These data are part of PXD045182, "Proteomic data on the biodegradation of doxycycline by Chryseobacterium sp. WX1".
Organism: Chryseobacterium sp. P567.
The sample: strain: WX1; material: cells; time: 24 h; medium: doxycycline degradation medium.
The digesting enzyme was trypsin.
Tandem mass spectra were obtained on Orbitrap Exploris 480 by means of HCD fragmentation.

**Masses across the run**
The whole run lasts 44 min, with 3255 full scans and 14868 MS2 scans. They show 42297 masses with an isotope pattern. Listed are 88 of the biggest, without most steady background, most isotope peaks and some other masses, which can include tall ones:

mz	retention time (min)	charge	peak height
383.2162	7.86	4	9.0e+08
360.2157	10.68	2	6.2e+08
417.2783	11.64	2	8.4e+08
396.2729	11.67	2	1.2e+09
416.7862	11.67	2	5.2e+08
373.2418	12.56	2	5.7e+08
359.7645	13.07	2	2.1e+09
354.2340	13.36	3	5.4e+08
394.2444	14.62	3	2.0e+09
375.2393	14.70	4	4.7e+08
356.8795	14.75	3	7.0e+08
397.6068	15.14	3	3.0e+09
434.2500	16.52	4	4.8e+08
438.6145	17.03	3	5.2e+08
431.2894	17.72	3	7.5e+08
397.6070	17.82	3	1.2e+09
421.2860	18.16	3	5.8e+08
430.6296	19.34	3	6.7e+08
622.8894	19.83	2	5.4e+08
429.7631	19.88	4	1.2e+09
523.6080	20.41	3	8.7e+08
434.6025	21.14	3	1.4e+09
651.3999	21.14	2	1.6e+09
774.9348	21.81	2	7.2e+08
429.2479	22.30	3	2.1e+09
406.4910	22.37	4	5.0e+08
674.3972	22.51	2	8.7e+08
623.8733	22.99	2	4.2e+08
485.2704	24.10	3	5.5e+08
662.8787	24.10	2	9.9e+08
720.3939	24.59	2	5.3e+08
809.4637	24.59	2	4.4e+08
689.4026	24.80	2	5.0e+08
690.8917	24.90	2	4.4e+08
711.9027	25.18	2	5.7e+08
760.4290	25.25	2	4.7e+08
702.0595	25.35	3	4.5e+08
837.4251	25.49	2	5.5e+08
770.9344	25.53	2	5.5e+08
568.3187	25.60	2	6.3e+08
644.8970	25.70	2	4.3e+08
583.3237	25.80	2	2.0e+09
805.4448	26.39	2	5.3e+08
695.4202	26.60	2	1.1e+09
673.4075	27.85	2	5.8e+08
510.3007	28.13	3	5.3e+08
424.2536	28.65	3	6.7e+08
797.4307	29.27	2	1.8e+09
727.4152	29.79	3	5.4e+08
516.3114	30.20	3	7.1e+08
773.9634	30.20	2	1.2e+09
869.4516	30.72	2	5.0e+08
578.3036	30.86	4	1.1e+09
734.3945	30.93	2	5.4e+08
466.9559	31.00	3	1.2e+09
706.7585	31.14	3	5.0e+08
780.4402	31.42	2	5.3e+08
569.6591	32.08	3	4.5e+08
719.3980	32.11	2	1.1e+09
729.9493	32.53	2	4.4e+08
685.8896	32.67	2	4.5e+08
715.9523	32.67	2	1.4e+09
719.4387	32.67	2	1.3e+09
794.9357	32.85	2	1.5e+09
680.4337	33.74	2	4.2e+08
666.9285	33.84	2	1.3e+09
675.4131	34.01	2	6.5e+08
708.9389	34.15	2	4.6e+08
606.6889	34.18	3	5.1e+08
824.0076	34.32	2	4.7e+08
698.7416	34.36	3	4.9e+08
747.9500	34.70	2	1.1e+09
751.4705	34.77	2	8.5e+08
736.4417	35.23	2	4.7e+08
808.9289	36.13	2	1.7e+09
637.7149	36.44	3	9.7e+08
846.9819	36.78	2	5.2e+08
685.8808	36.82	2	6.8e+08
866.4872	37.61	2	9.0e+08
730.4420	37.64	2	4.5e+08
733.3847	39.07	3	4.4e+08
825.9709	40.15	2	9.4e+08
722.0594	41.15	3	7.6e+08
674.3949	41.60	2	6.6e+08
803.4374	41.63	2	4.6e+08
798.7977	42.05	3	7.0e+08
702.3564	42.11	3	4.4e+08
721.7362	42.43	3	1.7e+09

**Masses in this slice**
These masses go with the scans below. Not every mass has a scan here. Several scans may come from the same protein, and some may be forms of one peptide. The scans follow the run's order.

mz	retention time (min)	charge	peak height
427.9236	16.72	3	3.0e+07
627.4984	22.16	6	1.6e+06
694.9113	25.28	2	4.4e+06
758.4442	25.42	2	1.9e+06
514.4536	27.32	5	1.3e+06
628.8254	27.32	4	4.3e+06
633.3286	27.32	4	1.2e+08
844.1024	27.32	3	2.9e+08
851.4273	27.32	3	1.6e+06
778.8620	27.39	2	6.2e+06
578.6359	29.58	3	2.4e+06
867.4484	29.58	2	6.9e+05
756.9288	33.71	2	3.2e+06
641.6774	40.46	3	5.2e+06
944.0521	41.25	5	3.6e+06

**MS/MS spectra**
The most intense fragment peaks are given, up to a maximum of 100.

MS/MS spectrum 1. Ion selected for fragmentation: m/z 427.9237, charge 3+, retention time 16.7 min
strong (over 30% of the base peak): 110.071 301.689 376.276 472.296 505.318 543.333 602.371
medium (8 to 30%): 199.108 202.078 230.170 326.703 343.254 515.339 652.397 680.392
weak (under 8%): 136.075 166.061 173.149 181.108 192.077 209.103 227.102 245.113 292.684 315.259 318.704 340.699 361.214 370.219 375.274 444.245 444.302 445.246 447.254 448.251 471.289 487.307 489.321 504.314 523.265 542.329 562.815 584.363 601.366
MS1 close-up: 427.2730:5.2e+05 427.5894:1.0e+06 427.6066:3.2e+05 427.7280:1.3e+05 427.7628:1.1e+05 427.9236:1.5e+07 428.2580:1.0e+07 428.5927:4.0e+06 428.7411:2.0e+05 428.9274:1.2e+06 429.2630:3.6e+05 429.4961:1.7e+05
Candidate: [+229.1629]-LEAHPEK[+229.1629], firm
Source protein: DUF4256 domain-containing protein (EU348_11115, A0A411DU03, Chryseobacterium indologenes)
Assigned peaks: 376.276 y1 +K[+229.1629], 505.318 y2 +E, 602.371 y3 +P, 301.689 y3++, 370.219 y4++ +H, 343.254 b1 +[+229.1629]-L, 472.296 b2 +E, 543.333 b3 +A, 680.392 b4 +H, 340.699 b4++, 487.307 y2-H2O, 584.363 y3-H2O, 292.684 y3-H2O++, 361.214 y4-H2O++, 315.259 a1, 444.302 a2, 515.339 a3, 652.397 a4, 181.108 internal-AH-CO, 199.108 internal-PE-CO, 209.103 internal-AH, 227.102 internal-PE, 110.071 imm(H), 230.170 intact tag

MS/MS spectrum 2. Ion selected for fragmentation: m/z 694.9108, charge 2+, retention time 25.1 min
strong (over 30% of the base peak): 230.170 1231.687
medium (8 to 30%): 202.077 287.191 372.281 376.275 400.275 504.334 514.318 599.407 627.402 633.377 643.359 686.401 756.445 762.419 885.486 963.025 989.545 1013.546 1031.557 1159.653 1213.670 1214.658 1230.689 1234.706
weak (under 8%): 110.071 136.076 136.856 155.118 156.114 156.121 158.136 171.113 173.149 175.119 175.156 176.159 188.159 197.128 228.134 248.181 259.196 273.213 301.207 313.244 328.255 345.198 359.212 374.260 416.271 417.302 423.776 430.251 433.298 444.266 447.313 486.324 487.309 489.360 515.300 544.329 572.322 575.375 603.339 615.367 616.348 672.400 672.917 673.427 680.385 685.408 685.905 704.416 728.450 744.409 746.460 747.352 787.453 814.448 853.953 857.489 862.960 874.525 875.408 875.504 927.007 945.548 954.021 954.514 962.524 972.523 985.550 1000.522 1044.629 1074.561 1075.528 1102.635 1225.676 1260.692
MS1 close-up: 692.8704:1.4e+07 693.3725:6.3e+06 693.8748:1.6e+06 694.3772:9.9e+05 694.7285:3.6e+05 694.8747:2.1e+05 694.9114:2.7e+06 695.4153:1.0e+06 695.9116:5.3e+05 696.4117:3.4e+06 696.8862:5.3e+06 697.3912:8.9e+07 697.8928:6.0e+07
Candidate: [+229.1629]-GINIEEQK[+229.1629], firm
Source protein: Fe-S cluster assembly protein SufB (sufB, A0A1Z3W6R6, Chryseobacterium indologenes)
Assigned peaks: 376.275 y1 +K[+229.1629], 504.334 y2 +Q, 633.377 y3 +E, 762.419 y4 +E, 875.504 y5 +I, 989.545 y6 +N, 1102.635 y7 +I, 287.191 b1 +[+229.1629]-G, 400.275 b2 +I, 514.318 b3 +N, 627.402 b4 +I, 756.445 b5 +E, 885.486 b6 +E, 1013.546 b7 +Q, 487.309 y2-NH3, 615.367 y3-H2O, 616.348 y3-NH3, 744.409 y4-H2O, 857.489 y5-H2O, 972.523 y6-NH3, 259.196 a1, 372.281 a2, 486.324 a3, 599.407 a4, 728.450 a5, 985.550 a7, 685.905 prec-H2O++, 686.401 prec-NH3++, 230.170 intact tag

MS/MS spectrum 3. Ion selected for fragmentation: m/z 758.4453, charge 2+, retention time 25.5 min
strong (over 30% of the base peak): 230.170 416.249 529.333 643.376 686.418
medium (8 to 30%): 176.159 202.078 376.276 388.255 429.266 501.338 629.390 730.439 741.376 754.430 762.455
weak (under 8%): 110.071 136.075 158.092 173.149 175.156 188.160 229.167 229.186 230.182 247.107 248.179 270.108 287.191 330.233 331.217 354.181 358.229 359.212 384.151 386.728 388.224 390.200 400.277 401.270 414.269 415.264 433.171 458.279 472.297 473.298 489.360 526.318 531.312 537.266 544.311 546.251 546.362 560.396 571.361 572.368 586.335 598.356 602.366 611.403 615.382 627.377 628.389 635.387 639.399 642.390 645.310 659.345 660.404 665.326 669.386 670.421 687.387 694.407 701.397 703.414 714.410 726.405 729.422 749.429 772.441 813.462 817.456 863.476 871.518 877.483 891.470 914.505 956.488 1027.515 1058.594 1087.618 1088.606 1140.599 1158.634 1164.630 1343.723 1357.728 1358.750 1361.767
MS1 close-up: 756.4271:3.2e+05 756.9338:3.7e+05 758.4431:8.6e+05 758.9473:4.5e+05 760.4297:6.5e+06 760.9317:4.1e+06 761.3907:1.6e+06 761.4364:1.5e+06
Candidate: [+229.1629]-EVQINTPEK[+229.1629], good
Source protein: Oleate hydratase (EU348_03940, A0A411DJC5, Chryseobacterium indologenes)
Assigned peaks: 376.276 y1 +K[+229.1629], 602.366 y3 +PE, 703.414 y4 +T, 817.456 y5 +N, 1058.594 y7 +QI, 359.212 b1 +[+229.1629]-E, 458.279 b2 +V, 586.335 b3 +Q, 813.462 b5 +IN, 914.505 b6 +T, 1140.599 b8 +PE, 331.217 a1, 749.429 prec-H2O++, 230.170 intact tag

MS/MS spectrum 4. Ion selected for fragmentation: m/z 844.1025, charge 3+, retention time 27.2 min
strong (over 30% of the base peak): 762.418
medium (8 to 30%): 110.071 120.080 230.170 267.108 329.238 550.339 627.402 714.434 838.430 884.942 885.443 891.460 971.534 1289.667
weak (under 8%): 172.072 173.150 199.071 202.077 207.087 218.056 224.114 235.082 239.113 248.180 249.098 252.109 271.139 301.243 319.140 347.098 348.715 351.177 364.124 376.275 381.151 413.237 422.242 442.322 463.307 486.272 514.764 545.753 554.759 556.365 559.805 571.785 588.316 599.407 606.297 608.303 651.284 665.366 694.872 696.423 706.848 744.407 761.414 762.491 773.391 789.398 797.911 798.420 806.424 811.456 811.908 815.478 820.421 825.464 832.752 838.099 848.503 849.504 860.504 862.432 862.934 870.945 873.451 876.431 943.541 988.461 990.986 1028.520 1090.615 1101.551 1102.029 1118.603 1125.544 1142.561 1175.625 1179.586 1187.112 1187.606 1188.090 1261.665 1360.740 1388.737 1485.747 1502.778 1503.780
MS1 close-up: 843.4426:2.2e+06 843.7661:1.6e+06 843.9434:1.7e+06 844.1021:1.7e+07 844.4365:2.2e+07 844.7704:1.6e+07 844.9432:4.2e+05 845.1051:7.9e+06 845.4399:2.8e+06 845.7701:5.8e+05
Candidate: [+229.1629]-VLNASEQFGNVNHEPDSSK[+229.1629], firm
Source protein: Oleate hydratase (EU348_03940, A0A411DJC5, Chryseobacterium indologenes)
Assigned peaks: 376.275 y1 +K[+229.1629], 463.307 y2 +S, 550.339 y3 +S, 665.366 y4 +D, 762.418 y5 +P, 891.460 y6 +E, 1028.520 y7 +H, 514.764 y7++, 1142.561 y8 +N, 571.785 y8++, 706.848 y11++ +GNV, 329.238 b1 +[+229.1629]-V, 442.322 b2 +L, 556.365 b3 +N, 627.402 b4 +A, 714.434 b5 +S, 971.534 b7 +EQ, 1118.603 b8 +F, 1175.625 b9 +G, 1289.667 b10 +N, 1388.737 b11 +V, 1502.778 b12 +N, 820.421 b13++ +H, 884.942 b14++ +E, 990.986 b16++ +PD, 744.407 y5-H2O, 873.451 y6-H2O, 1125.544 y8-NH3, 696.423 b5-H2O, 825.464 b6-H2O, 1485.747 b12-NH3, 811.908 b13-NH3++, 876.431 b14-NH3++, 301.243 a1, 599.407 a4, 943.541 a7, 1090.615 a8, 1261.665 a10, 1360.740 a11, 838.099 prec-H2O+++, 838.430 prec-NH3+++, 172.072 internal-GN, 224.114 internal-NH-CO, 239.113 internal-HE-CO, 249.098 internal-HE-H2O, 252.109 internal-NH, 267.108 internal-HE, 271.139 internal-GNV, 319.140 internal-FGN, 351.177 internal-VNH, 381.151 internal-NHE, 110.071 imm(H), 120.080 imm(F), 230.170 intact tag, 885.443 b14++ M+1, 1503.780 b12 M+1

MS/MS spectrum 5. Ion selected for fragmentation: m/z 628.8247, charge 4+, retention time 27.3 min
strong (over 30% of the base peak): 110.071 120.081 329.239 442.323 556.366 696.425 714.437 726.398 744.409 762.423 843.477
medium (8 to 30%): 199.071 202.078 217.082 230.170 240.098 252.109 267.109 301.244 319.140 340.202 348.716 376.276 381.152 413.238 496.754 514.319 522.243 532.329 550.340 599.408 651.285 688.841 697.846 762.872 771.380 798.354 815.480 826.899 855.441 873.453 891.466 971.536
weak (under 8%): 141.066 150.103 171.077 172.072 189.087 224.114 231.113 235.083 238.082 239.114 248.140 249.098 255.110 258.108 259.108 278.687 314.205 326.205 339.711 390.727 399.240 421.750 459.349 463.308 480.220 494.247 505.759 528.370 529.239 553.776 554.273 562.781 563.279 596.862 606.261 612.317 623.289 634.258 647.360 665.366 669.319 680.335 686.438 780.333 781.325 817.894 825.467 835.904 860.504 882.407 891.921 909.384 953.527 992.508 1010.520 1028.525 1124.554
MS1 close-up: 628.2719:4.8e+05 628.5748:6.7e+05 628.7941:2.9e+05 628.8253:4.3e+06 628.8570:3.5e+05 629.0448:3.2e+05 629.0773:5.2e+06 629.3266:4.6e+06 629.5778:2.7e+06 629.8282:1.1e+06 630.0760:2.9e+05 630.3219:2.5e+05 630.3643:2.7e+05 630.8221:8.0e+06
Candidate: no peptide assigned

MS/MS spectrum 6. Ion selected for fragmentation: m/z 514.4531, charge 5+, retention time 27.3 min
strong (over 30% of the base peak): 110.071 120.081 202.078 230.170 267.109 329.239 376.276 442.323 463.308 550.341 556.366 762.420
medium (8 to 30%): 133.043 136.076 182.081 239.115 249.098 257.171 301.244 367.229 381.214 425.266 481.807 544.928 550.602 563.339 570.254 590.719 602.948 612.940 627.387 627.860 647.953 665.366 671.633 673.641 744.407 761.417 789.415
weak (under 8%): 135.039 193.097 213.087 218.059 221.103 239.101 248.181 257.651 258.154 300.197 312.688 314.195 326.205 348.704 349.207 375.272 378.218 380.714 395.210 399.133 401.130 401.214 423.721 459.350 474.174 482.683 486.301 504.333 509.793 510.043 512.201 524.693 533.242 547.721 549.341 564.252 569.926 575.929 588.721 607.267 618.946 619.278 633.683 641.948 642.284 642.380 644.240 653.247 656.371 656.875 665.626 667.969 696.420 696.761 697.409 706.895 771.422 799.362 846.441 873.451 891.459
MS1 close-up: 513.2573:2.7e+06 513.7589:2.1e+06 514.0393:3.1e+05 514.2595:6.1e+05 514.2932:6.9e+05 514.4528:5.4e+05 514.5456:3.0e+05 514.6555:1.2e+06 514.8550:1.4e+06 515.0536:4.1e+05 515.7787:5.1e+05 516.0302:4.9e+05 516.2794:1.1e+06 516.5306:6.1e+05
Candidate: unknown

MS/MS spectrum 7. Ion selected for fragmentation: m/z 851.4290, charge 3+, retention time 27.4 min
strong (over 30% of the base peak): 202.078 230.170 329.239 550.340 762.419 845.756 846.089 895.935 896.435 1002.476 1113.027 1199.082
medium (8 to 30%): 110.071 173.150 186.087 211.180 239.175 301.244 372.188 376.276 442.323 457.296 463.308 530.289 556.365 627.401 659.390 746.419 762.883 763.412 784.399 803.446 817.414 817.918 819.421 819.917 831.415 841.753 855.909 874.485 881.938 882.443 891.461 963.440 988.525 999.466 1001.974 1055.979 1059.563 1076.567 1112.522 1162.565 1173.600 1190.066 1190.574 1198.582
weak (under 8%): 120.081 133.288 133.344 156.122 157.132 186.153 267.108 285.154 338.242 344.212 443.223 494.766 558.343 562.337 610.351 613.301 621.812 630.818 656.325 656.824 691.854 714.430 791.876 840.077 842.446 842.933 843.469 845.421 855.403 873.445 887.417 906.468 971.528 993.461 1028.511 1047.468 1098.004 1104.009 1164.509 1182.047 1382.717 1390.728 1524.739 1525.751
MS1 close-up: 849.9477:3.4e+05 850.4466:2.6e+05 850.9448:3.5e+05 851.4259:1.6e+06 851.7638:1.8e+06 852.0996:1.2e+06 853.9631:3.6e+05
Candidate: none found

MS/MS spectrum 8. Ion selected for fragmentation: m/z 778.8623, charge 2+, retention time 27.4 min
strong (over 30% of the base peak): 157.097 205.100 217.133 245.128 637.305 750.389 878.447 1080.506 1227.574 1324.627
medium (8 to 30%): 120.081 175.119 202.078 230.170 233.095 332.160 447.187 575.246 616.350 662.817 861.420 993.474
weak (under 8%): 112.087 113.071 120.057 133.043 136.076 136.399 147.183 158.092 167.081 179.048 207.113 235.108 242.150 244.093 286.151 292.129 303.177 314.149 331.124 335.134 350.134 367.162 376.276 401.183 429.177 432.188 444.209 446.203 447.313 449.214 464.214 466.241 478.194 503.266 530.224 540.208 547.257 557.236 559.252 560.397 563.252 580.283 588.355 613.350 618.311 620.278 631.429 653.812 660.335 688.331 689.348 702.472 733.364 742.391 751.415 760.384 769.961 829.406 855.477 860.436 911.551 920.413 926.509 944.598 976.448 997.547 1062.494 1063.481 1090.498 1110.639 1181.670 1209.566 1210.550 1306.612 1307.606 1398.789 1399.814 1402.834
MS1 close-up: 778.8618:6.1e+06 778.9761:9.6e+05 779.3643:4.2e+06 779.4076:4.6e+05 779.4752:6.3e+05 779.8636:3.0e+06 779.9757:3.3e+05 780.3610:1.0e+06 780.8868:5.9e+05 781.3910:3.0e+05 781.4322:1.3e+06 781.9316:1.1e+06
Candidate: TMPFSDQIGNYQR, firm
Source protein: Oleate hydratase (EU348_03940, A0A411DJC5, Chryseobacterium indologenes)
Assigned peaks: 175.119 y1 +R, 303.177 y2 +Q, 466.241 y3 +Y, 580.283 y4 +N, 637.305 y5 +G, 750.389 y6 +I, 878.447 y7 +Q, 993.474 y8 +D, 1080.506 y9 +S, 1227.574 y10 +F, 1324.627 y11 +P, 662.817 y11++, 233.095 b2 +TM, 920.413 b8, 158.092 y1-NH3, 286.151 y2-NH3, 449.214 y3-NH3, 563.252 y4-NH3, 620.278 y5-NH3, 733.364 y6-NH3, 861.420 y7-NH3, 976.448 y8-NH3, 1062.494 y9-H2O, 1063.481 y9-NH3, 1209.566 y10-H2O, 1210.550 y10-NH3, 1306.612 y11-H2O, 1307.606 y11-NH3, 653.812 y11-H2O++, 205.100 a2, 207.113 internal-FS-CO, 217.133 internal-PF-CO, 235.108 internal-FS, 242.150 internal-QI, 244.093 internal-DQ, 245.128 internal-PF, 292.129 internal-YQ, 314.149 internal-PFS-H2O, 331.124 internal-SDQ, 332.160 internal-PFS, 335.134 internal-GNY, 350.134 internal-FSD, 444.209 internal-SDQI, 447.187 internal-PFSD, 478.194 internal-FSDQ, 575.246 internal-PFSDQ, 688.331 internal-PFSDQI, 112.087 imm(R-NH3), 120.081 imm(F), 136.076 imm(Y)

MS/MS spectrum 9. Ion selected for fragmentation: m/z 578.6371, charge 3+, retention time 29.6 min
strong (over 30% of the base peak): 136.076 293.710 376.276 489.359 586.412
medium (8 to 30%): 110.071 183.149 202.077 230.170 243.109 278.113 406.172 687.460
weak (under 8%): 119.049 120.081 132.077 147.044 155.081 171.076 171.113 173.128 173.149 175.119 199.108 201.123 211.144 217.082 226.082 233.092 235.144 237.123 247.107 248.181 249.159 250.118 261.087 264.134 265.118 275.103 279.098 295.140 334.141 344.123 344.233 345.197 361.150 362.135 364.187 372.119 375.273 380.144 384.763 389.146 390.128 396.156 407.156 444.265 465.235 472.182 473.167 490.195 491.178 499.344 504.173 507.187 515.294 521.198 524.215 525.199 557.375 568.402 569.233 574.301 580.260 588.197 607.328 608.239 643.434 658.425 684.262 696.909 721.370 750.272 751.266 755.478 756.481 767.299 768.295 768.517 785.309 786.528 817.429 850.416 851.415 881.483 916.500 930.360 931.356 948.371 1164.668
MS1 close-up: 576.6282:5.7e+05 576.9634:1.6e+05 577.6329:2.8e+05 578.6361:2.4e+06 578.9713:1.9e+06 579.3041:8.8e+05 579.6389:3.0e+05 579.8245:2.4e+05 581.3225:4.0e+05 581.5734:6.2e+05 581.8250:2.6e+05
Candidate: YNQYDTYVTPLK[+229.1629], firm
Source protein: Oleate hydratase (EU348_03940, A0A411DJC5, Chryseobacterium indologenes)
Assigned peaks: 376.276 y1 +K[+229.1629], 489.359 y2 +L, 586.412 y3 +P, 293.710 y3++, 687.460 y4 +T, 344.233 y4++, 786.528 y5 +V, 278.113 b2 +YN, 406.172 b3 +Q, 569.233 b4 +Y, 684.262 b5 +D, 785.309 b6 +T, 948.371 b7 +Y, 568.402 y3-H2O, 768.517 y5-H2O, 384.763 y5-H2O++, 261.087 b2-NH3, 389.146 b3-NH3, 767.299 b6-H2O, 930.360 b7-H2O, 250.118 a2, 171.113 internal-TP-CO, 173.128 internal-VT-CO, 183.149 internal-PL-CO, 199.108 internal-TP, 201.123 internal-VT, 211.144 internal-PL, 217.082 internal-DT, 237.123 internal-TY-CO, 243.109 internal-NQ, 247.107 internal-TY-H2O, 265.118 internal-TY, 279.098 internal-YD, 362.135 internal-YDT-H2O, 364.187 internal-TYV, 380.144 internal-YDT, 407.156 internal-QYD, 465.235 internal-TYVT, 521.198 internal-NQYD, 136.076 imm(Y), 230.170 intact tag

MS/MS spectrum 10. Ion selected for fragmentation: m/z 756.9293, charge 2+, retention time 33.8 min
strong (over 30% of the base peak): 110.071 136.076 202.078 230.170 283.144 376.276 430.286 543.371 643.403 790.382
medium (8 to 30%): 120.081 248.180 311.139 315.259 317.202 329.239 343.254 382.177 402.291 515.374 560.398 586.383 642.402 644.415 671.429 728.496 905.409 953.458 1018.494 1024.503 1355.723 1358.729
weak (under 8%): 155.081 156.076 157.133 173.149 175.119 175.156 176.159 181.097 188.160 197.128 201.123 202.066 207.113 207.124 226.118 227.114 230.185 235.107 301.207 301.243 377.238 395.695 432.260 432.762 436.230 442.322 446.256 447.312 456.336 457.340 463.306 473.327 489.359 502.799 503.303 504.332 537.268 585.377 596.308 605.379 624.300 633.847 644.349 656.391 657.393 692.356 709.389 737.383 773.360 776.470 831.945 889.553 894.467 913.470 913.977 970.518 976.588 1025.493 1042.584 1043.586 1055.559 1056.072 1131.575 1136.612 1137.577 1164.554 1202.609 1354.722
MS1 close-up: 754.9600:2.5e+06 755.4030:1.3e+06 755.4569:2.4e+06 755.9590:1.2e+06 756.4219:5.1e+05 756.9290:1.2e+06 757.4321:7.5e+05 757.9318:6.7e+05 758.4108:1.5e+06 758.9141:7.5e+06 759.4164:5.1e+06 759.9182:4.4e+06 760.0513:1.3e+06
Candidate: [+229.1629]-FC[+57.0215]SISEAIK[+229.1629], firm
Source protein: Fe-S cluster assembly protein SufB (sufB, A0A1Z3W6R6, Chryseobacterium indologenes)
Assigned peaks: 376.276 y1 +K[+229.1629], 489.359 y2 +I, 560.398 y3 +A, 776.470 y5 +SE, 889.553 y6 +I, 976.588 y7 +S, 1136.612 y8 +C[+57.0215], 377.238 b1 +[+229.1629]-F, 537.268 b2 +C[+57.0215], 624.300 b3 +S, 737.383 b4 +I, 953.458 b6 +SE, 1024.503 b7 +A, 1137.577 b8 +I, 543.371 y3-NH3, 671.429 y4-H2O, 596.308 a3, 709.389 a4, 120.081 imm(F), 230.170 intact tag

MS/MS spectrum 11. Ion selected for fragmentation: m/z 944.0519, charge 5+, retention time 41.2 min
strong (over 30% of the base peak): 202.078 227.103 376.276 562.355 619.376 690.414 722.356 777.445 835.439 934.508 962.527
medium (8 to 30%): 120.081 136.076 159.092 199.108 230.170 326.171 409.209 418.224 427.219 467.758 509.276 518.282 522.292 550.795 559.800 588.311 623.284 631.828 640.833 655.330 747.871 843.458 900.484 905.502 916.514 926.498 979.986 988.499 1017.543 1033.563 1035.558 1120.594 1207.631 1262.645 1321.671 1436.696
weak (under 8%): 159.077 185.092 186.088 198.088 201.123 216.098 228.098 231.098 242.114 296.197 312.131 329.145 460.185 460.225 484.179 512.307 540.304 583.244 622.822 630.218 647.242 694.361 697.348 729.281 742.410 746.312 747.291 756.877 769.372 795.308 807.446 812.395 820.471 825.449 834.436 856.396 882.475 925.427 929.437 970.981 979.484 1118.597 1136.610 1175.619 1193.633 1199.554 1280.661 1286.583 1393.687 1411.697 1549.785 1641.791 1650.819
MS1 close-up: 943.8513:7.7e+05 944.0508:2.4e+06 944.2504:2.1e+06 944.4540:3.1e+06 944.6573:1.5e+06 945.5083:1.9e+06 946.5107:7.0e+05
Candidate: [+229.1629]-N[+0.9840]DYVIVTTGSMTESTFYGDNNTVPEVTIDNSSAGQSAGWK[+229.1629] at M+1, fair; else [+229.1629]-N[+0.9840]DYVIVTTGSMTESTFYGDNN[+0.9840]TVPEVTIDNSSAGQSAGWK[+229.1629], speculative; else [+229.1629]-N[+0.9840]DYVIVTTGSMTESTFYGDN[+0.9840]NTVPEVTIDNSSAGQSAGWK[+229.1629], speculative
Source protein: Oleate hydratase (EU348_03940, A0A411DJC5, Chryseobacterium indologenes)
Assigned peaks (top candidate): 376.276 y1 +K[+229.1629], 562.355 y2 +W, 619.376 y3 +G, 690.414 y4 +A, 777.445 y5 +S, 905.502 y6 +Q, 962.527 y7 +G, 1033.563 y8 +A, 1120.594 y9 +S, 1207.631 y10 +S, 1321.671 y11 +N, 1436.696 y12 +D, 1549.785 y13 +I, 1650.819 y14 +T, 988.499 y17++ +PEV, 460.225 b2 +[+229.1629]-N[+0.9840]D, 623.284 b3 +Y, 722.356 b4 +V, 835.439 b5 +I, 934.508 b6 +V, 1035.558 b7 +T, 1136.610 b8 +T, 1193.633 b9 +G, 1280.661 b10 +S, 1411.697 b11 +M, 1641.791 b13 +TE, 979.986 y17-NH3++, 1017.543 b7-H2O, 1118.597 b8-H2O, 1175.619 b9-H2O, 1262.645 b10-H2O, 1393.687 b11-H2O, 694.361 a4, 807.446 a5, 159.077 internal-TG, 186.088 internal-GQ, 198.088 internal-NT-H2O, 199.108 internal-PE-CO, 201.123 internal-VT, 216.098 internal-NT, 227.103 internal-PE, 231.098 internal-TE, 326.171 internal-VPE, 427.219 internal-TVPE, 540.304 internal-PEVTI, 655.330 internal-PEVTID, 120.081 imm(F), 136.076 imm(Y), 159.092 imm(W), 230.170 intact tag

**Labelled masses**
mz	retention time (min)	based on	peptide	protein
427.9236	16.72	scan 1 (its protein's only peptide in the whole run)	[+229.1629]-LEAHPEK[+229.1629]	DUF4256 domain-containing protein (A0A411DU03) (rests on one peptide)
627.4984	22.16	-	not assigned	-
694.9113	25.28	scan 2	[+229.1629]-GINIEEQK[+229.1629]	sufB
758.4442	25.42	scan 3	[+229.1629]-EVQINTPEK[+229.1629]	Oleate hydratase (A0A411DJC5)
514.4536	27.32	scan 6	not assigned	-
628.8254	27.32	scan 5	not assigned	-
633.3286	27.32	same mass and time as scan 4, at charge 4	[+229.1629]-VLNASEQFGNVNHEPDSSK[+229.1629]	Oleate hydratase (A0A411DJC5)
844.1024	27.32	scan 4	[+229.1629]-VLNASEQFGNVNHEPDSSK[+229.1629]	Oleate hydratase (A0A411DJC5)
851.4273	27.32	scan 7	not assigned	-
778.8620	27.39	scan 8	TMPFSDQIGNYQR	Oleate hydratase (A0A411DJC5)
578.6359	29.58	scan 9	YNQYDTYVTPLK[+229.1629]	Oleate hydratase (A0A411DJC5)
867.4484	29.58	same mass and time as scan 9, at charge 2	YNQYDTYVTPLK[+229.1629]	Oleate hydratase (A0A411DJC5)
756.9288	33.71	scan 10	[+229.1629]-FC[+57.0215]SISEAIK[+229.1629]	sufB
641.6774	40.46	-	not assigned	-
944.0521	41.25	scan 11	[+229.1629]-N[+0.9840]DYVIVTTGSMTESTFYGDNNTVPEVTIDNSSAGQSAGWK[+229.1629] at M+1 (modification uncertain)	Oleate hydratase (A0A411DJC5)

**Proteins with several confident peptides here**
- Scans 2 and 10: 2 peptides of Fe-S cluster assembly protein SufB (sufB, A0A1Z3W6R6, Chryseobacterium indologenes). These scans cover residues 115-122 and 153-161 of its 482 residues.
- Scans 3, 4, 8, 9 and 11: 5 peptides of Oleate hydratase (EU348_03940, A0A411DJC5, Chryseobacterium indologenes). These scans cover residues 11-51, 263-274 and 323-362 of its 642 residues.